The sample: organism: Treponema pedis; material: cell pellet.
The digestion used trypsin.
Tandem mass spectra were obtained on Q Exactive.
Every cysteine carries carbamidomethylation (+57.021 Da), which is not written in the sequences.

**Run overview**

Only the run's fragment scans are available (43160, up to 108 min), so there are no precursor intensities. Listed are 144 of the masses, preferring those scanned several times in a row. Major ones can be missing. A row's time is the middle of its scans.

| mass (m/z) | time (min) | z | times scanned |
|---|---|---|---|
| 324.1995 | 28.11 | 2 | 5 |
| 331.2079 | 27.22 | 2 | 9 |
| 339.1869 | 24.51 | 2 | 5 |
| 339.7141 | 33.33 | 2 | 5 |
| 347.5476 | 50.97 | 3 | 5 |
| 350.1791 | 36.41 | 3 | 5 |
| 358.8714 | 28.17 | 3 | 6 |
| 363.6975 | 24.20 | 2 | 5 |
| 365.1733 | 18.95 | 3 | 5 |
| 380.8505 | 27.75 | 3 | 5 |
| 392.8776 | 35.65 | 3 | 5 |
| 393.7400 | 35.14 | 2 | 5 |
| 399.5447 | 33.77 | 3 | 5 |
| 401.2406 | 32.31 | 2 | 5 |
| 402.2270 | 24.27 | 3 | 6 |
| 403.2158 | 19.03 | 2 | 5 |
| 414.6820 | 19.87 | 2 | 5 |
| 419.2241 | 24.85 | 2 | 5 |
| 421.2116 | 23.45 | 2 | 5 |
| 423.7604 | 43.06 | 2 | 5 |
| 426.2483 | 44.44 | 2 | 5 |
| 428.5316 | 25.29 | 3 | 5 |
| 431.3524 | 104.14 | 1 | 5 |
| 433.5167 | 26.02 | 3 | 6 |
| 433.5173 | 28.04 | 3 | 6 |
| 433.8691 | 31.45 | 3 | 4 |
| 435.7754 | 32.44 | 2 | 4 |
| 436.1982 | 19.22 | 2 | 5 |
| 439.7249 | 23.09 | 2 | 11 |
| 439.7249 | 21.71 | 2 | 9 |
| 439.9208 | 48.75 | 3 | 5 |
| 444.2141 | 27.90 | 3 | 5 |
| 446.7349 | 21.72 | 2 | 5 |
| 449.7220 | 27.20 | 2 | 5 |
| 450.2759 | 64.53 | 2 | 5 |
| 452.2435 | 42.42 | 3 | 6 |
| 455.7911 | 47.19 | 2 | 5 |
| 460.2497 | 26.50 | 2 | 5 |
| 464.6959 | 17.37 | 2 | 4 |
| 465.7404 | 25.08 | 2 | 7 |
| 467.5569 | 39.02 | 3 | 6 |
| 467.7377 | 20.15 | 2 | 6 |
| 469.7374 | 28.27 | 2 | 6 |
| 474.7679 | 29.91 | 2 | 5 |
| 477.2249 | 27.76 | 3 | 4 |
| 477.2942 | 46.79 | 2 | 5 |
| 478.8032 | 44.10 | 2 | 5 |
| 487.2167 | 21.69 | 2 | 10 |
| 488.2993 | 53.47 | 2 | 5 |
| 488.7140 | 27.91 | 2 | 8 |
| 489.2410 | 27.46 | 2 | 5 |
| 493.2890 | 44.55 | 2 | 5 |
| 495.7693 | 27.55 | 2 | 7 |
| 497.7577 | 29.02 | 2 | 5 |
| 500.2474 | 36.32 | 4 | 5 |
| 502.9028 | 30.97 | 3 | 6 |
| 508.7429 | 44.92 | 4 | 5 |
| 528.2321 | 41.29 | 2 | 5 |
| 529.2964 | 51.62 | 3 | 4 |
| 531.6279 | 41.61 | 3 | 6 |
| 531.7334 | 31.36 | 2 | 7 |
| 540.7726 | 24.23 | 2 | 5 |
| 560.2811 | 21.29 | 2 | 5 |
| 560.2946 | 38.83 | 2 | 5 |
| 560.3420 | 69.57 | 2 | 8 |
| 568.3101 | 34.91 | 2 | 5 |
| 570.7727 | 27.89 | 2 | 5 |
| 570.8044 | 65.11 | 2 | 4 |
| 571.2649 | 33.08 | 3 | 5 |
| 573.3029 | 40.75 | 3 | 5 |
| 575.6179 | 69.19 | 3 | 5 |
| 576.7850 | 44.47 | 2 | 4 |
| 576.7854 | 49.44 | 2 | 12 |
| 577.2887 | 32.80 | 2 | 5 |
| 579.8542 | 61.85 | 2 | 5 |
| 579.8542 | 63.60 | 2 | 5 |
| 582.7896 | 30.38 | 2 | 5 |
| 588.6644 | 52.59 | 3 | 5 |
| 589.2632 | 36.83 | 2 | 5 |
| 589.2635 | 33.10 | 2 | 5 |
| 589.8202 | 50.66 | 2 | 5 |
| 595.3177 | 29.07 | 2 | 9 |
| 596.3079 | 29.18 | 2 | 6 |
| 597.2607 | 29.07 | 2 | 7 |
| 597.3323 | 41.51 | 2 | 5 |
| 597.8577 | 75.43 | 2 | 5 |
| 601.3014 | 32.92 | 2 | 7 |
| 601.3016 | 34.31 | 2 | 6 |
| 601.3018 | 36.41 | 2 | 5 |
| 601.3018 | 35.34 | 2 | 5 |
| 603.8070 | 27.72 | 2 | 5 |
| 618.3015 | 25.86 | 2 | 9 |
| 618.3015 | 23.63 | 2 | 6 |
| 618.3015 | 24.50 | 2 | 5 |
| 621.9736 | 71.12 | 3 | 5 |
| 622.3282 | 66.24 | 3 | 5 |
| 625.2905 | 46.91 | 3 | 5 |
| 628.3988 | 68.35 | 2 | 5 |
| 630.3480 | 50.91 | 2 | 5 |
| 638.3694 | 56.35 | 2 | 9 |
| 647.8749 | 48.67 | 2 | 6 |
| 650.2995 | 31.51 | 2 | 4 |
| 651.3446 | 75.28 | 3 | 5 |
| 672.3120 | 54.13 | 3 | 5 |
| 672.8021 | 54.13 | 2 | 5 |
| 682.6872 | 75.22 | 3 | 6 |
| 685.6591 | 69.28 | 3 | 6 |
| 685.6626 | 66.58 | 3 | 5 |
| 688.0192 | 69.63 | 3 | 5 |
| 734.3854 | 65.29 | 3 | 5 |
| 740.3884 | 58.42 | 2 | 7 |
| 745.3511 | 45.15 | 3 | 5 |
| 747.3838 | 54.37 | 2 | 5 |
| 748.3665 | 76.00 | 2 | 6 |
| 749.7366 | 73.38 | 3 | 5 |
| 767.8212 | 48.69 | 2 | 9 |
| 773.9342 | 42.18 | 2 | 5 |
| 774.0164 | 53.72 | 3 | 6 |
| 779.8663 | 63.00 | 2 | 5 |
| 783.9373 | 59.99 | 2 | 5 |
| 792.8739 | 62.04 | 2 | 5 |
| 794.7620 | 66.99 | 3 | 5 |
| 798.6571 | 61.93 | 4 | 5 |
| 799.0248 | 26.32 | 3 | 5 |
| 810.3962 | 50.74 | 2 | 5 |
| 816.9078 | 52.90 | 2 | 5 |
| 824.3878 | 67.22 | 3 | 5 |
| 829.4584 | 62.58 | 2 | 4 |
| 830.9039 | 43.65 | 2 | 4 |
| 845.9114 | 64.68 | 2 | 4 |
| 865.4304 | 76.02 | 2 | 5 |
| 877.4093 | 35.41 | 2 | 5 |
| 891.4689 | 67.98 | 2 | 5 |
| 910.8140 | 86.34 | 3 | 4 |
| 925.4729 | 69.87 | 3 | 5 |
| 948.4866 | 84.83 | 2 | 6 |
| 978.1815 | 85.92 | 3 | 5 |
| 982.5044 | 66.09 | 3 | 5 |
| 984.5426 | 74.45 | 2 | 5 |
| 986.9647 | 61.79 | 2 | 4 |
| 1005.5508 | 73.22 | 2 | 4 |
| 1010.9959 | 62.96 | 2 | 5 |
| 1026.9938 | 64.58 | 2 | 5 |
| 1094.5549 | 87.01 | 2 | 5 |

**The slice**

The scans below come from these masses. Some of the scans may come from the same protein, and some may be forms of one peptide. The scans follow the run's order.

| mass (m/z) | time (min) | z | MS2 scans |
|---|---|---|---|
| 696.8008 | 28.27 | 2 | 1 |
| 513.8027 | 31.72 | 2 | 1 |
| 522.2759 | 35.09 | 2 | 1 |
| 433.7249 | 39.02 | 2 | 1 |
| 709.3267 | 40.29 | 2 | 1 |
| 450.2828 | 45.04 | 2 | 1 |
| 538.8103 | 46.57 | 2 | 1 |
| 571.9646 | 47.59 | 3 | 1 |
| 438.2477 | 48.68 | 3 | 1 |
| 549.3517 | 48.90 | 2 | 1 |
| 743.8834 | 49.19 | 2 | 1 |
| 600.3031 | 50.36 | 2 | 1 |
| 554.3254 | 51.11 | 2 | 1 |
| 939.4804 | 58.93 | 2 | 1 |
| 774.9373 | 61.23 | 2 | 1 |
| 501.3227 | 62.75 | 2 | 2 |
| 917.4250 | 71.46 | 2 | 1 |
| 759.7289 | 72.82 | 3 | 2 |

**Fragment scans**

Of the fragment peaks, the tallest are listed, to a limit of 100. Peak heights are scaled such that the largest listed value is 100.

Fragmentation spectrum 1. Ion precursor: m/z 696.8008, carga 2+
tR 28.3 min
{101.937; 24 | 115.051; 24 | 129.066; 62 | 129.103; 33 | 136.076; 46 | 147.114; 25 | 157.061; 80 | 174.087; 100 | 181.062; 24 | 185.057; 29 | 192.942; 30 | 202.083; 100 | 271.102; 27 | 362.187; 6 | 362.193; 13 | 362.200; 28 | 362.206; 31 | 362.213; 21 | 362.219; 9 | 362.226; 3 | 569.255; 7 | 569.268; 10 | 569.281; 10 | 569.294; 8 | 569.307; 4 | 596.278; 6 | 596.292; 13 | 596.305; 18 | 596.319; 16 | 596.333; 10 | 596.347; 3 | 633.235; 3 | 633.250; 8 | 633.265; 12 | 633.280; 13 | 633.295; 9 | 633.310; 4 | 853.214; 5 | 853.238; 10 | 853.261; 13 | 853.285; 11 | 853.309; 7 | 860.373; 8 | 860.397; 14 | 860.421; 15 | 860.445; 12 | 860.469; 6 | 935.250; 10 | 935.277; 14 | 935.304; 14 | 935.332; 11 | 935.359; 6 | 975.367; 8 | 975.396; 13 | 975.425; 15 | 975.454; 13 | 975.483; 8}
Proposed sequence: NSSEDYTSFSQK [99%]
From: TPR protein (TPE_1563, S6A082, Treponema pedis)
What each peak is:
  147.114 y(1)
  362.206 y(3)
  596.305 y(5)
  860.421 y(7)
  975.454 y(8)
  596.278 y(10)^2
  202.083 b(2)
  129.103 y(1)-18
  185.057 b(2)-17
  271.102 b(3)-18
  174.087 a(2)
  136.076 imm. Y

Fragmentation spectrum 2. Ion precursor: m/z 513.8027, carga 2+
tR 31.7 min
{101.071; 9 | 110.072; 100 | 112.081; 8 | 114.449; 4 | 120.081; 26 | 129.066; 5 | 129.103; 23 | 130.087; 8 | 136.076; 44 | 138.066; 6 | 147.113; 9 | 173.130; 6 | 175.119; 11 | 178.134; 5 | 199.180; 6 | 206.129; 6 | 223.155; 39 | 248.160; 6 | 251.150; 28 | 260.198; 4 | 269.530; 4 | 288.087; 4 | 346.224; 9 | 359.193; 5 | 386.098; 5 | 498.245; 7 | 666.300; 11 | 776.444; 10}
Proposed sequence: HLLSSLQTK [90%]
From: TPR protein (TPE_1563, S6A082, Treponema pedis)
What each peak is:
  147.113 y(1)
  248.160 y(2)
  776.444 y(7)
  251.150 b(2)
  129.103 y(1)-18
  130.087 y(1)-17
  359.193 y(3)-17
  346.224 b(3)-18
  223.155 a(2)
  101.071 imm. Q
  110.072 imm. H

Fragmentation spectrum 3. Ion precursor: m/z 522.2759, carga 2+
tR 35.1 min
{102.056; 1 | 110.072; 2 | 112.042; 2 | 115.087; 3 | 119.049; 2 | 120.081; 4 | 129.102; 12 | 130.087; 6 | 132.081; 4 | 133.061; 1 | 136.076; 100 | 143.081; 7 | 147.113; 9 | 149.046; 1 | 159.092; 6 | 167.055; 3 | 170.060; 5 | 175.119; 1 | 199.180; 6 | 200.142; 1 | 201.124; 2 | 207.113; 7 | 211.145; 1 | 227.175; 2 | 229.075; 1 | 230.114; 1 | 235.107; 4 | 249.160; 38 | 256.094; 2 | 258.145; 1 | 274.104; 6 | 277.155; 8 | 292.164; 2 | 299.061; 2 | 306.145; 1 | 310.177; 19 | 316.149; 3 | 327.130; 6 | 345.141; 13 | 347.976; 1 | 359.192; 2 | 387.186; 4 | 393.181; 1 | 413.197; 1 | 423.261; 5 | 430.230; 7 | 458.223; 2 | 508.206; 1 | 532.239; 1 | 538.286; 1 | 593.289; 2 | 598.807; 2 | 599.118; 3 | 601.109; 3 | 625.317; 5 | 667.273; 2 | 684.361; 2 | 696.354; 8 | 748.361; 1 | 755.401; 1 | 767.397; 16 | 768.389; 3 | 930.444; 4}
Proposed sequence: LYAASDIYK [99%]
From: TPR protein (TPE_1563, S6A082, Treponema pedis)
What each peak is:
  147.113 y(1)
  310.177 y(2)
  423.261 y(3)
  538.286 y(4)
  625.317 y(5)
  696.354 y(6)
  767.397 y(7)
  930.444 y(8)
  277.155 b(2)
  129.102 y(1)-18
  130.087 y(1)-17
  292.164 y(2)-18
  249.160 a(2)
  115.087 internal AA-28
  143.081 internal AA
  207.113 internal YA-28
  230.114 internal AAS
  235.107 internal YA
  256.094 internal ASD-18
  274.104 internal ASD
  306.145 internal YAA
  316.149 internal SDI
  345.141 internal AASD
  387.186 internal ASDI
  136.076 imm. Y

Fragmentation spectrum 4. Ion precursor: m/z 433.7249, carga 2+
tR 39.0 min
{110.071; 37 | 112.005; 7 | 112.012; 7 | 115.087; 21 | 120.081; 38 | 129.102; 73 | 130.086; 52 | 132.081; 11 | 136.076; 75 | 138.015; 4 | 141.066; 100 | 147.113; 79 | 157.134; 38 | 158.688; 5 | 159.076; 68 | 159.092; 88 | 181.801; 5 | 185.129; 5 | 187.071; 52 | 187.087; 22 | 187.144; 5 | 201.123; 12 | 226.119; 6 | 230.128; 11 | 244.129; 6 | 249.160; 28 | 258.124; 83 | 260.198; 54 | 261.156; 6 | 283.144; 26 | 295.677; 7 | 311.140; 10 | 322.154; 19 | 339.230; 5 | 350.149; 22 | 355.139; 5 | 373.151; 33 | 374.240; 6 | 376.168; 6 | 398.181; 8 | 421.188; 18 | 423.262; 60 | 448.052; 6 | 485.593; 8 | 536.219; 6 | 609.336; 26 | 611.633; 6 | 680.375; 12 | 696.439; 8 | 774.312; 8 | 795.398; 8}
Proposed sequence: ADAWYLK [99%]
From: TPR protein (TPE_1563, S6A082, Treponema pedis)
What each peak is:
  147.113 y(1)
  260.198 y(2)
  423.262 y(3)
  609.336 y(4)
  680.375 y(5)
  795.398 y(6)
  187.071 b(2)
  129.102 y(1)-18
  130.086 y(1)-17
  159.076 a(2)
  230.128 internal AW-28
  258.124 internal AW
  322.154 internal WY-28
  350.149 internal WY
  373.151 internal DAW
  421.188 internal AWY
  136.076 imm. Y
  159.092 imm. W

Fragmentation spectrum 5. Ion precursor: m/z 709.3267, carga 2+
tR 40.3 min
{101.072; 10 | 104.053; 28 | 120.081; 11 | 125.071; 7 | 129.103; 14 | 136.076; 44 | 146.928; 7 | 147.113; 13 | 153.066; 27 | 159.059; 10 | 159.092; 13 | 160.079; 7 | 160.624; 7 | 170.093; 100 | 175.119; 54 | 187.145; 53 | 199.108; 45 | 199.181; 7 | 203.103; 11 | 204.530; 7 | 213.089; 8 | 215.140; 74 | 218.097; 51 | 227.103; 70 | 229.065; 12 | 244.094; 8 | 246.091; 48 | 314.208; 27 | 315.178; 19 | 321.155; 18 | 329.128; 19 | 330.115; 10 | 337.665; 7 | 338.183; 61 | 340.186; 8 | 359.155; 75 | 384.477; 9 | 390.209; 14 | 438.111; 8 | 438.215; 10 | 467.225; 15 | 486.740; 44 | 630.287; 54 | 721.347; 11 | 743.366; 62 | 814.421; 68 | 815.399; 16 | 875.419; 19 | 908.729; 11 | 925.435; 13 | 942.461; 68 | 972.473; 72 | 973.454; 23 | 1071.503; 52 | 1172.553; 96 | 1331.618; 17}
Proposed sequence: NMTEQALYEYR [99%]
From: TPR protein (TPE_1563, S6A082, Treponema pedis)
What each peak is:
  175.119 y(1)
  338.183 y(2)
  467.225 y(3)
  630.287 y(4)
  743.366 y(5)
  814.421 y(6)
  942.461 y(7)
  1071.503 y(8)
  1172.553 y(9)
  246.091 b(2)
  321.155 y(2)-17
  925.435 y(7)-17
  229.065 b(2)-17
  329.128 b(3)-18
  330.115 b(3)-17
  218.097 a(2)
  359.155 internal TEQ
  101.072 imm. Q
  104.053 imm. M
  136.076 imm. Y

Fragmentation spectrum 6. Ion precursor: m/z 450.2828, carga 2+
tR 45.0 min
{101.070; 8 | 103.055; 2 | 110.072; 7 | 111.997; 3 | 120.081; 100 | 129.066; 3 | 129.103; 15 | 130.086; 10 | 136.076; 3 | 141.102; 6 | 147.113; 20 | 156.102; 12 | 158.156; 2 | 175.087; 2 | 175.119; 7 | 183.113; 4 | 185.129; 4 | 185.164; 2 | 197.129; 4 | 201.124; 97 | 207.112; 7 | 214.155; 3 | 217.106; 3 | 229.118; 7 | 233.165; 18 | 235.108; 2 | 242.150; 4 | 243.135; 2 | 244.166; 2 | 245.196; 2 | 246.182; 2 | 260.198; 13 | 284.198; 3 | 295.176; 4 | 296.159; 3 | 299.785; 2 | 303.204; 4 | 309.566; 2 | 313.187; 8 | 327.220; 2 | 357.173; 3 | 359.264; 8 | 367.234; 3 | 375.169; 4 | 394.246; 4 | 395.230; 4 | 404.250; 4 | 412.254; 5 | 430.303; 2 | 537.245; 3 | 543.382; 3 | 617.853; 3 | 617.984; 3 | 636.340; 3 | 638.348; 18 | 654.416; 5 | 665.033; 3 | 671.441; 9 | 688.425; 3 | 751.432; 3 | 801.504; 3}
Proposed sequence: DIQIAVIK [99%]
From: TPR protein (TPE_1563, S6A082, Treponema pedis)
What each peak is:
  147.113 y(1)
  260.198 y(2)
  359.264 y(3)
  430.303 y(4)
  543.382 y(5)
  671.441 y(6)
  229.118 b(2)
  357.173 b(3)
  129.103 y(1)-18
  130.086 y(1)-17
  654.416 y(6)-17
  201.124 a(2)
  284.198 internal IAV
  313.187 internal QIA
  412.254 internal QIAV
  101.070 imm. Q

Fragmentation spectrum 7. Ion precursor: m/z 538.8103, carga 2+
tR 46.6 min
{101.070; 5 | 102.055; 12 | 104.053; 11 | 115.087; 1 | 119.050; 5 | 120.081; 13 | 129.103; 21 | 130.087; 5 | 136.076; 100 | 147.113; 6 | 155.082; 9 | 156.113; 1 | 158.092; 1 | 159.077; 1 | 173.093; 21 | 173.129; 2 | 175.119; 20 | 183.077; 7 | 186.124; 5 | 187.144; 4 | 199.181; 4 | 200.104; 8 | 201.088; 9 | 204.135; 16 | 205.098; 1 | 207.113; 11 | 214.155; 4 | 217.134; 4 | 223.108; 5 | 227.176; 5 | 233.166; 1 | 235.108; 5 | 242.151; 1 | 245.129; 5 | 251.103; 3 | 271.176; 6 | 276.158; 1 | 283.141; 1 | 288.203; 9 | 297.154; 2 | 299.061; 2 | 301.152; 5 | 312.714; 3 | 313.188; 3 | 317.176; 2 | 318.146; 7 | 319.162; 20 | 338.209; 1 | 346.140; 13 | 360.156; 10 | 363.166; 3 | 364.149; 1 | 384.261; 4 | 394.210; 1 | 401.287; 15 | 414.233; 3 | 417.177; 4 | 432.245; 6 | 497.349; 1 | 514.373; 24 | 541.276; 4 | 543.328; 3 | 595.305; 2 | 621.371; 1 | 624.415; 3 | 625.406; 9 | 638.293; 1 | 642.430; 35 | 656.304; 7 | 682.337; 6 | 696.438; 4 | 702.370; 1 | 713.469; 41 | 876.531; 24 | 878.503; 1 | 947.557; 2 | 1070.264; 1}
Proposed sequence: EAYAQILLR [99%]
From: TPR protein (TPE_1563, S6A082, Treponema pedis)
What each peak is:
  175.119 y(1)
  288.203 y(2)
  401.287 y(3)
  514.373 y(4)
  642.430 y(5)
  713.469 y(6)
  876.531 y(7)
  201.088 b(2)
  364.149 b(3)
  158.092 y(1)-17
  271.176 y(2)-17
  384.261 y(3)-17
  497.349 y(4)-17
  625.406 y(5)-17
  696.438 y(6)-17
  183.077 b(2)-18
  346.140 b(3)-18
  417.177 b(4)-18
  102.055 a(1)
  173.093 a(2)
  199.181 internal IL-28
  200.104 internal AQ
  207.113 internal AY-28
  214.155 internal QI-28
  227.176 internal IL
  235.108 internal AY
  242.151 internal QI
  313.188 internal AQI
  363.166 internal YAQ
  101.070 imm. Q
  136.076 imm. Y

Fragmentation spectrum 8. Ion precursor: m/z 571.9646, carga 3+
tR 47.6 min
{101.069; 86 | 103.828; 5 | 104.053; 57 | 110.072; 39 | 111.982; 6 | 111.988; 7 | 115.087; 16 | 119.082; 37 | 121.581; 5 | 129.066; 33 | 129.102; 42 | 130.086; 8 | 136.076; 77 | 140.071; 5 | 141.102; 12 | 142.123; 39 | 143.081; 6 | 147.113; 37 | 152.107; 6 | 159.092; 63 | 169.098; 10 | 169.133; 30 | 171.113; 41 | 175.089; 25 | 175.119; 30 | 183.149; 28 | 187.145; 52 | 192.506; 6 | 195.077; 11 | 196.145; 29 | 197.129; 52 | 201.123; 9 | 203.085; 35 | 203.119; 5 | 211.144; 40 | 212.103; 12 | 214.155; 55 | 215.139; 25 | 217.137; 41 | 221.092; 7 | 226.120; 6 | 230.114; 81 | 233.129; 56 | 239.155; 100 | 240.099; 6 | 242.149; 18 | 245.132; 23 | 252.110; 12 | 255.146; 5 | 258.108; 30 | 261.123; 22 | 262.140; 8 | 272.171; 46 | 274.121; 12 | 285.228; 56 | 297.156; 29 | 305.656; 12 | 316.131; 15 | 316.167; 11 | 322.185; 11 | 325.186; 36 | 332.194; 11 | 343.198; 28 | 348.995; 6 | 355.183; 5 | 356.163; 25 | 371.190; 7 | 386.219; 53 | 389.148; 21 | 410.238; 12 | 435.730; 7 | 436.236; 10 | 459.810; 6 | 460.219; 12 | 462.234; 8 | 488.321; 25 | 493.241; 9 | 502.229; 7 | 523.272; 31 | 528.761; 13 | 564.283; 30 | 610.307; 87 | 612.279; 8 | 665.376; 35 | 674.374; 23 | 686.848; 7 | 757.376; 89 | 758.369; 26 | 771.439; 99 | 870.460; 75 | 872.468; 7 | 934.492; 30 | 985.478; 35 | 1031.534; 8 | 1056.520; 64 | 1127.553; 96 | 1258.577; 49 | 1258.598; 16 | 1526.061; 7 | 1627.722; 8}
Proposed sequence: ITQIMAADIFSHNPR [99%]
From: TPR protein (TPE_1563, S6A082, Treponema pedis)
What each peak is:
  175.119 y(1)
  272.171 y(2)
  386.219 y(3)
  523.272 y(4)
  262.140 y(4)^2
  610.307 y(5)
  305.656 y(5)^2
  757.376 y(6)
  870.460 y(7)
  435.730 y(7)^2
  985.478 y(8)
  493.241 y(8)^2
  1056.520 y(9)
  528.761 y(9)^2
  1127.553 y(10)
  564.283 y(10)^2
  1258.598 y(11)
  215.139 b(2)
  343.198 b(3)
  255.146 y(2)-17
  197.129 b(2)-18
  325.186 b(3)-18
  187.145 a(2)
  258.108 internal AAD
  274.121 internal MAA
  316.167 internal IMA
  371.190 internal AADI
  389.148 internal MAAD
  101.069 imm. Q
  104.053 imm. M
  110.072 imm. H

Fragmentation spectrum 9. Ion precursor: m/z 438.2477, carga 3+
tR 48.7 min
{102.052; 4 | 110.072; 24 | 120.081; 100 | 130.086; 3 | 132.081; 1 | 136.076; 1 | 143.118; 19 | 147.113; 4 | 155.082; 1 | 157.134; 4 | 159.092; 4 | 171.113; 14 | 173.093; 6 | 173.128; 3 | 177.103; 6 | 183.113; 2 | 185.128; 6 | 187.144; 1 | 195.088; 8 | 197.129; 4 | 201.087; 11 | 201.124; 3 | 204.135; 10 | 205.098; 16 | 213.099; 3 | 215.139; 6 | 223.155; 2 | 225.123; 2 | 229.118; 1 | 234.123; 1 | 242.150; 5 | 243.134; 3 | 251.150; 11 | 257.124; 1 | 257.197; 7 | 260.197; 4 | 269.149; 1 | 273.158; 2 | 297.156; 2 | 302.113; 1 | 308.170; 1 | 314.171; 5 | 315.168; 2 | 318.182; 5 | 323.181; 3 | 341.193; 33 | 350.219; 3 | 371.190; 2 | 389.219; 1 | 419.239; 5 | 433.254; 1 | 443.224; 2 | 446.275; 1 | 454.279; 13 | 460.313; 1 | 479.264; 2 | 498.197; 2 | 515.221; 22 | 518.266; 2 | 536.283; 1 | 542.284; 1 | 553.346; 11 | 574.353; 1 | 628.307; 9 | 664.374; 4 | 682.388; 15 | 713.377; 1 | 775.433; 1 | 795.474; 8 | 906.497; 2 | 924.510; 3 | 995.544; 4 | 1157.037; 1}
Proposed sequence: FGLAEIEVLHGK [99%]
From: TPR protein (TPE_1563, S6A082, Treponema pedis)
What each peak is:
  147.113 y(1)
  204.135 y(2)
  341.193 y(3)
  454.279 y(4)
  553.346 y(5)
  682.388 y(6)
  795.474 y(7)
  924.510 y(8)
  205.098 b(2)
  318.182 b(3)
  389.219 b(4)
  518.266 b(5)
  130.086 y(1)-17
  323.181 y(3)-18
  664.374 y(6)-18
  906.497 y(8)-18
  177.103 a(2)
  143.118 internal GL-28
  157.134 internal LA-28
  171.113 internal GL
  173.093 internal AE-28
  185.128 internal LA
  195.088 internal HG
  201.087 internal AE
  201.124 internal EV-28
  215.139 internal EI-28
  223.155 internal LH-28
  225.123 internal EI-18
  229.118 internal EV
  242.150 internal GLA
  243.134 internal EI
  251.150 internal LH
  308.170 internal LHG
  314.171 internal LAE
  350.219 internal VLH
  371.190 internal GLAE
  479.264 internal EVLH
  110.072 imm. H
  120.081 imm. F

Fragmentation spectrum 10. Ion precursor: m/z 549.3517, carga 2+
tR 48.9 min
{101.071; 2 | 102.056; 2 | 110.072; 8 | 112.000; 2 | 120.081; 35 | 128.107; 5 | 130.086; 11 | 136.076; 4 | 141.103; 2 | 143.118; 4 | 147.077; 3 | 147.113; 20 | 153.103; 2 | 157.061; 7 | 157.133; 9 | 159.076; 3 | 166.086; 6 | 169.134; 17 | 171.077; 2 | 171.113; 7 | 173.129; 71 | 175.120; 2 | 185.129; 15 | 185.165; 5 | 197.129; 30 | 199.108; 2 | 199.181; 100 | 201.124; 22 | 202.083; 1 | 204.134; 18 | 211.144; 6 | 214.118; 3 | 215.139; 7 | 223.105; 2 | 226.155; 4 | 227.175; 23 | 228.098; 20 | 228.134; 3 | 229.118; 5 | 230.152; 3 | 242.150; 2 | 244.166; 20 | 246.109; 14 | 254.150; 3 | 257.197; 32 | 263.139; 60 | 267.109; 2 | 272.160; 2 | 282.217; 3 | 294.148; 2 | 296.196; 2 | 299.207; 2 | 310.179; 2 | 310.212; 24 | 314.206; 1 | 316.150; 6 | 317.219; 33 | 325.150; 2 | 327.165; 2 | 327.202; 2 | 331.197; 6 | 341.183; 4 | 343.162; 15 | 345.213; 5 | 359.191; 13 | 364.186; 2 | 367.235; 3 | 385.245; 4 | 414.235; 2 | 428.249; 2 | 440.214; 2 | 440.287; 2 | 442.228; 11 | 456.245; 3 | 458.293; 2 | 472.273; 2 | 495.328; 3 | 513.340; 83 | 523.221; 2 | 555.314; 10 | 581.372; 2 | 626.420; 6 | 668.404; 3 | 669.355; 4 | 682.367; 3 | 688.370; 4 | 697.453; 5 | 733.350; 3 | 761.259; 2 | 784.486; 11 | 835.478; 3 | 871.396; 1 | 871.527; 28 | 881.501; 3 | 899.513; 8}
Proposed sequence: LLSSALPVIGK [99%]
From: TPR protein (TPE_1563, S6A082, Treponema pedis)
What each peak is:
  147.113 y(1)
  204.134 y(2)
  317.219 y(3)
  513.340 y(5)
  626.420 y(6)
  697.453 y(7)
  784.486 y(8)
  871.527 y(9)
  227.175 b(2)
  314.206 b(3)
  472.273 b(5)
  130.086 y(1)-17
  299.207 y(3)-18
  296.196 b(3)-18
  199.181 a(2)
  228.098 internal SSA-18
  246.109 internal SSA
  254.150 internal SAL-18
  272.160 internal SAL
  310.212 internal LPV
  359.191 internal LSSA
  367.235 internal PVIG

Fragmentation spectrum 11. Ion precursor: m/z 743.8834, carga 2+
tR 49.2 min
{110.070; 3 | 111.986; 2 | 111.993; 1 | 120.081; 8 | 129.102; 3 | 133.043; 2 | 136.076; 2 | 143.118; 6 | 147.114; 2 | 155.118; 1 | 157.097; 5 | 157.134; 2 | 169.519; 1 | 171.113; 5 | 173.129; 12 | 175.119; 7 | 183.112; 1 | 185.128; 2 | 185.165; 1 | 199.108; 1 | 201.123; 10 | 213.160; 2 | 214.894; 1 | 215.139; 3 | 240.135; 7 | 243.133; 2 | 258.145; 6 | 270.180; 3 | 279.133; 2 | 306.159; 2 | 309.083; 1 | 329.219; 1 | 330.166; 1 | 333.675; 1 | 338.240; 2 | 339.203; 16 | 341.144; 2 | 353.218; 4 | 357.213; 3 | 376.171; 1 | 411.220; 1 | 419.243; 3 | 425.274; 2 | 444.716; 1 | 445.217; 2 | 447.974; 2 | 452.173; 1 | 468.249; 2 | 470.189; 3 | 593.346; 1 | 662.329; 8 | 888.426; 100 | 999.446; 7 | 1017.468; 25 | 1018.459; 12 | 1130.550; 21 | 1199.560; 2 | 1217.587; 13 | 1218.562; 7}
Proposed sequence: VGLSIEPENEIMR [99%]
From: TPR protein (TPE_1563, S6A082, Treponema pedis)
What each peak is:
  175.119 y(1)
  306.159 y(2)
  419.243 y(3)
  662.329 y(5)
  888.426 y(7)
  444.716 y(7)^2
  1017.468 y(8)
  1130.550 y(9)
  1217.587 y(10)
  157.097 b(2)
  270.180 b(3)
  357.213 b(4)
  339.203 b(4)-18
  129.102 a(2)
  329.219 a(4)
  143.118 internal GL-28
  171.113 internal GL
  173.129 internal LS-28
  183.112 internal LS-18
  201.123 internal LS
  215.139 internal IE-28
  240.135 internal GLS-18
  243.133 internal IE
  258.145 internal GLS
  330.166 internal SIE
  341.144 internal PEN
  470.189 internal EPEN

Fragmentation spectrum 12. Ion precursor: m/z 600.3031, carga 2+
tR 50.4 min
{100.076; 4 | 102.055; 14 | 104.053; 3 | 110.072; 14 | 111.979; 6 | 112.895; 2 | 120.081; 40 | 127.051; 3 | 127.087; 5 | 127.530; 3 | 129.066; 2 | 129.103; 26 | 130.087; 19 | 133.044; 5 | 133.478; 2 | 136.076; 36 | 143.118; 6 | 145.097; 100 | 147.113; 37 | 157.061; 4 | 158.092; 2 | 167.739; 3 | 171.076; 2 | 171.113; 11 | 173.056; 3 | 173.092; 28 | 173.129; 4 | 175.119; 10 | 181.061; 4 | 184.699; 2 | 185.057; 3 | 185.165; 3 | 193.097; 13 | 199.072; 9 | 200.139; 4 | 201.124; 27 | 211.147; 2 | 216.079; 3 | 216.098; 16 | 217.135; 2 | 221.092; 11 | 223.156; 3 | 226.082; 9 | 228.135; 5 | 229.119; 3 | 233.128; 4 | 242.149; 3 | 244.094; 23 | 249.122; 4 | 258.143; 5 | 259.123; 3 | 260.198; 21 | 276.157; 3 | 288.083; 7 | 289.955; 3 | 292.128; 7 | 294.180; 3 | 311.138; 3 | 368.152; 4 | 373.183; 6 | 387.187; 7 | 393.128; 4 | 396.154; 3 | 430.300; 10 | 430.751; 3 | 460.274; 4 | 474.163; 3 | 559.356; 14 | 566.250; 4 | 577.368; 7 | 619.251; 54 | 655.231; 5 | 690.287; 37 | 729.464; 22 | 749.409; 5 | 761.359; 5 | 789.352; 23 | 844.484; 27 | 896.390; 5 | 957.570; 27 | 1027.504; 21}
Proposed sequence: TAGDDYFGIIK [70%]; another sequence or form [30%]
From: TPR protein (TPE_1563, S6A082, Treponema pedis), if the peptide is right
What each peak is:
  147.113 y(1)
  260.198 y(2)
  430.300 y(4)
  577.368 y(5)
  1027.504 y(9)
  173.092 b(2)
  129.103 y(1)-18
  130.087 y(1)-17
  145.097 a(2)
  244.094 internal AGD
  288.083 internal GDD
  120.081 imm. F
  136.076 imm. Y

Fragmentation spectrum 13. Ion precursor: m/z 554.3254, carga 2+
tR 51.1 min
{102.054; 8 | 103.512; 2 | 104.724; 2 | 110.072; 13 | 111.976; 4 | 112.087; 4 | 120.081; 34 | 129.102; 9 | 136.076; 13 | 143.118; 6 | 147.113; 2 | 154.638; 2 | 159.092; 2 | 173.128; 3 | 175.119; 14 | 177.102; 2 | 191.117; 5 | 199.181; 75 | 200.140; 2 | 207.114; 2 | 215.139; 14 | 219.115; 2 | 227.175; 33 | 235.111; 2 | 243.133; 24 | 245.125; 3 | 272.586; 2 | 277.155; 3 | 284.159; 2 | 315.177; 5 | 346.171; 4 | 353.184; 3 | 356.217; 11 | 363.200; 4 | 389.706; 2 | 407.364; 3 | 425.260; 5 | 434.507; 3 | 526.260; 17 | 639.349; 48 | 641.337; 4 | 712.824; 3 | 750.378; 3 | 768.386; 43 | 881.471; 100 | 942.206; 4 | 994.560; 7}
Proposed sequence: LILELYTSR [99%]
From: TPR protein (TPE_1563, S6A082, Treponema pedis)
What each peak is:
  175.119 y(1)
  363.200 y(3)
  526.260 y(4)
  639.349 y(5)
  768.386 y(6)
  881.471 y(7)
  994.560 y(8)
  227.175 b(2)
  245.125 y(2)-17
  346.171 y(3)-17
  750.378 y(6)-18
  199.181 a(2)
  215.139 internal LE-28
  243.133 internal LE
  277.155 internal LY
  356.217 internal ILE
  102.054 imm. E
  112.087 imm. R-17
  136.076 imm. Y

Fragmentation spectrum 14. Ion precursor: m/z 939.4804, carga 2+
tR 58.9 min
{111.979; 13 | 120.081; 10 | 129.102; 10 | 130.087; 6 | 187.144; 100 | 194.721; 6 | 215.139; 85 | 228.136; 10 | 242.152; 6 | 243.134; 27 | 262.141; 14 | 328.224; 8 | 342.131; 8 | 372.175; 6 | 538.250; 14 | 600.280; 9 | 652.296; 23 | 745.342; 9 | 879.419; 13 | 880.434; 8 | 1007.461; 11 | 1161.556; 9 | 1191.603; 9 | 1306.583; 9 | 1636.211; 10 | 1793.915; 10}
Proposed sequence: TLLEETAIQNLNFEDK [99%]
From: TPR protein (TPE_1563, S6A082, Treponema pedis)
What each peak is:
  262.141 y(2)
  538.250 y(4)
  652.296 y(5)
  879.419 y(7)
  1191.603 y(10)
  215.139 b(2)
  328.224 b(3)
  129.102 y(1)-18
  130.087 y(1)-17
  880.434 y(15)-17^2
  187.144 a(2)
  228.136 internal NL
  242.152 internal IQ
  243.134 internal LE
  372.175 internal LEE
  120.081 imm. F

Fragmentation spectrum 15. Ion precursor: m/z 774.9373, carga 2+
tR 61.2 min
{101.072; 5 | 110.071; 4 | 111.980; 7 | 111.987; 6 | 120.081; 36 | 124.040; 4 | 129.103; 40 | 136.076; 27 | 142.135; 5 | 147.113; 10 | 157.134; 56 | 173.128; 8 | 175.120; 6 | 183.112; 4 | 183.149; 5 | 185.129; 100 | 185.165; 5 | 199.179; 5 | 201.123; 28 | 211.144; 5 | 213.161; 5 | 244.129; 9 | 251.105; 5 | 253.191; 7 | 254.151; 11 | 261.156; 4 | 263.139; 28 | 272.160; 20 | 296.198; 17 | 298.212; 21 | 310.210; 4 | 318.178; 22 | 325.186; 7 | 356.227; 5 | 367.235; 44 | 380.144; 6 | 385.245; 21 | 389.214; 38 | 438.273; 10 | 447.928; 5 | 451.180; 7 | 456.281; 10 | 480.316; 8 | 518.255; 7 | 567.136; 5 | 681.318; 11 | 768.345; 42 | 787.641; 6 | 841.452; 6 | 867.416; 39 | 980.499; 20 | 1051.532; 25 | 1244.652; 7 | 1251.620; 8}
Proposed sequence: ALLSLALVSYEAGNK [99%]
From: TPR protein (TPE_1563, S6A082, Treponema pedis)
What each peak is:
  147.113 y(1)
  261.156 y(2)
  318.178 y(3)
  389.214 y(4)
  518.255 y(5)
  681.318 y(6)
  768.345 y(7)
  867.416 y(8)
  980.499 y(9)
  1051.532 y(10)
  185.129 b(2)
  298.212 b(3)
  385.245 b(4)
  129.103 y(1)-18
  244.129 y(2)-17
  367.235 b(4)-18
  480.316 b(5)-18
  157.134 a(2)
  173.128 internal LS-28
  183.112 internal LS-18
  185.165 internal LV-28
  201.123 internal LS
  213.161 internal LV
  254.151 internal SLA-18
  272.160 internal SLA
  380.144 internal SYE
  451.180 internal SYEA
  136.076 imm. Y

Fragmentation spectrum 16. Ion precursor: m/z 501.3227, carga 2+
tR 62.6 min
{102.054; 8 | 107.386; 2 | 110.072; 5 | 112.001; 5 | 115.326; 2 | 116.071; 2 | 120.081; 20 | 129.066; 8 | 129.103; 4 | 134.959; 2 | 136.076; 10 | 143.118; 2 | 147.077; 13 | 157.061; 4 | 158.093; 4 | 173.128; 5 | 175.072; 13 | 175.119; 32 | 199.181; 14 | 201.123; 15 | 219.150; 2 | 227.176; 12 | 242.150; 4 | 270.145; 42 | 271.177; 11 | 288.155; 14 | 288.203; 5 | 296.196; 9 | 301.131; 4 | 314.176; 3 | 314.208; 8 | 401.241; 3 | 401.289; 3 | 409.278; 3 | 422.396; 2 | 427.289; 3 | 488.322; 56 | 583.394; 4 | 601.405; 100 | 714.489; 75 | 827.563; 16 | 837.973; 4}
Proposed sequence: SSLLLSLLR [99%]
From: TPR protein (TPE_1563, S6A082, Treponema pedis)
What each peak is:
  175.119 y(1)
  288.203 y(2)
  401.289 y(3)
  488.322 y(4)
  601.405 y(5)
  714.489 y(6)
  175.072 b(2)
  288.155 b(3)
  401.241 b(4)
  158.093 y(1)-17
  271.177 y(2)-17
  583.394 y(5)-18
  157.061 b(2)-18
  270.145 b(3)-18
  147.077 a(2)
  173.128 internal SL-28
  199.181 internal LL-28
  201.123 internal SL
  227.176 internal LL
  296.196 internal SLL-18
  314.208 internal SLL

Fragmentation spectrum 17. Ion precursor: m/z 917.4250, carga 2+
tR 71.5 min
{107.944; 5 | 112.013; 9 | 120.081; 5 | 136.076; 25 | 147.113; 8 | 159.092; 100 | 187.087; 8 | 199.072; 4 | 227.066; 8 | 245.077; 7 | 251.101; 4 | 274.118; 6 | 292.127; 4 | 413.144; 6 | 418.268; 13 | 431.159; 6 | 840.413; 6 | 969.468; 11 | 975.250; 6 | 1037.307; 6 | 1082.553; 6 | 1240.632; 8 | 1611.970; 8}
Proposed sequence: EDWYSAIEMYQSALK [99%]
From: TPR protein (TPE_1563, S6A082, Treponema pedis)
What each peak is:
  147.113 y(1)
  418.268 y(4)
  840.413 y(7)
  969.468 y(8)
  1082.553 y(9)
  1240.632 y(11)
  245.077 b(2)
  431.159 b(3)
  227.066 b(2)-18
  413.144 b(3)-18
  251.101 internal YS
  136.076 imm. Y
  159.092 imm. W

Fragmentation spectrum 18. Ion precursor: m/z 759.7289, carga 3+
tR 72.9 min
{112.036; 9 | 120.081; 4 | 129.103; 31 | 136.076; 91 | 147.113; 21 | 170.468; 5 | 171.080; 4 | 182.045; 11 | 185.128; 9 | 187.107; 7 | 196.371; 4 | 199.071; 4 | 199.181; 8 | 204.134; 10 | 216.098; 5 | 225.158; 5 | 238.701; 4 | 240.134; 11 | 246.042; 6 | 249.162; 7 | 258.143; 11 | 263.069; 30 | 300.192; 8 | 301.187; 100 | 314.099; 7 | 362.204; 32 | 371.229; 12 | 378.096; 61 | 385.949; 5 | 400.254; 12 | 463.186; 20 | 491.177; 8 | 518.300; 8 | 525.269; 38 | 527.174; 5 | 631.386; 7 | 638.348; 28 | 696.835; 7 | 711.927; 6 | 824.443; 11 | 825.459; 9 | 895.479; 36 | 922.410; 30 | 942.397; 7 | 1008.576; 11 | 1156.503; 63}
Proposed sequence: LKTDYDDAYALLASVLYSQK [90%]
From: TPR protein (TPE_1563, S6A082, Treponema pedis)
What each peak is:
  147.113 y(1)
  362.204 y(3)
  525.269 y(4)
  638.348 y(5)
  824.443 y(7)
  895.479 y(8)
  1008.576 y(9)
  922.410 b(8)
  1156.503 b(10)
  129.103 y(1)-18
  258.143 y(2)-17
  225.158 b(2)-17
  185.128 internal AL
  187.107 internal SV
  216.098 internal SQ
  300.192 internal SVL
  371.229 internal LASV
  136.076 imm. Y

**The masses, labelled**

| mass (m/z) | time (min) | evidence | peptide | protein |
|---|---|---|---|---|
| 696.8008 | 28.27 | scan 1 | NSSEDYTSFSQK | TPR protein (S6A082) |
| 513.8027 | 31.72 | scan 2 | HLLSSLQTK | TPR protein (S6A082) |
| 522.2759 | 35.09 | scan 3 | LYAASDIYK | TPR protein (S6A082) |
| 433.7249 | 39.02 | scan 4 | ADAWYLK | TPR protein (S6A082) |
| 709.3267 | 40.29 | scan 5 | NMTEQALYEYR | TPR protein (S6A082) |
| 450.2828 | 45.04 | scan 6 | DIQIAVIK | TPR protein (S6A082) |
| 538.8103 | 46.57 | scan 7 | EAYAQILLR | TPR protein (S6A082) |
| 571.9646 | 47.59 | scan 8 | ITQIMAADIFSHNPR | TPR protein (S6A082) |
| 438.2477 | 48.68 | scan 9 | FGLAEIEVLHGK | TPR protein (S6A082) |
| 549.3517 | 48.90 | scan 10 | LLSSALPVIGK | TPR protein (S6A082) |
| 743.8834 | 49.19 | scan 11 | VGLSIEPENEIMR | TPR protein (S6A082) |
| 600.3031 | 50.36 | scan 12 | TAGDDYFGIIK (uncertain) | TPR protein (S6A082), if the peptide is right |
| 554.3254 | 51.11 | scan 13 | LILELYTSR | TPR protein (S6A082) |
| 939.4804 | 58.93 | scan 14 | TLLEETAIQNLNFEDK | TPR protein (S6A082) |
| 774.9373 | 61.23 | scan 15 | ALLSLALVSYEAGNK | TPR protein (S6A082) |
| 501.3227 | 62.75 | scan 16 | SSLLLSLLR | TPR protein (S6A082) |
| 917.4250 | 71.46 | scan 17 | EDWYSAIEMYQSALK | TPR protein (S6A082) |
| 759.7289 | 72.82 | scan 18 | LKTDYDDAYALLASVLYSQK | TPR protein (S6A082) |

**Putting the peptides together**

- Scans 1, 2, 3, 4, 5, 6, 7, 8, 9, 10, 11, 13, 14, 15, 16, 17 and 18: 17 peptides of TPR protein (TPE_1563, S6A082, Treponema pedis). These scans cover residues 36-50, 128-148, 160-174, 221-240, 260-266, 285-313, 333-343, 357-365, 399-407, 441-455, 497-505, 533-543, 565-572 and 635-655 of its 658 residues. Scan 12 may belong here too.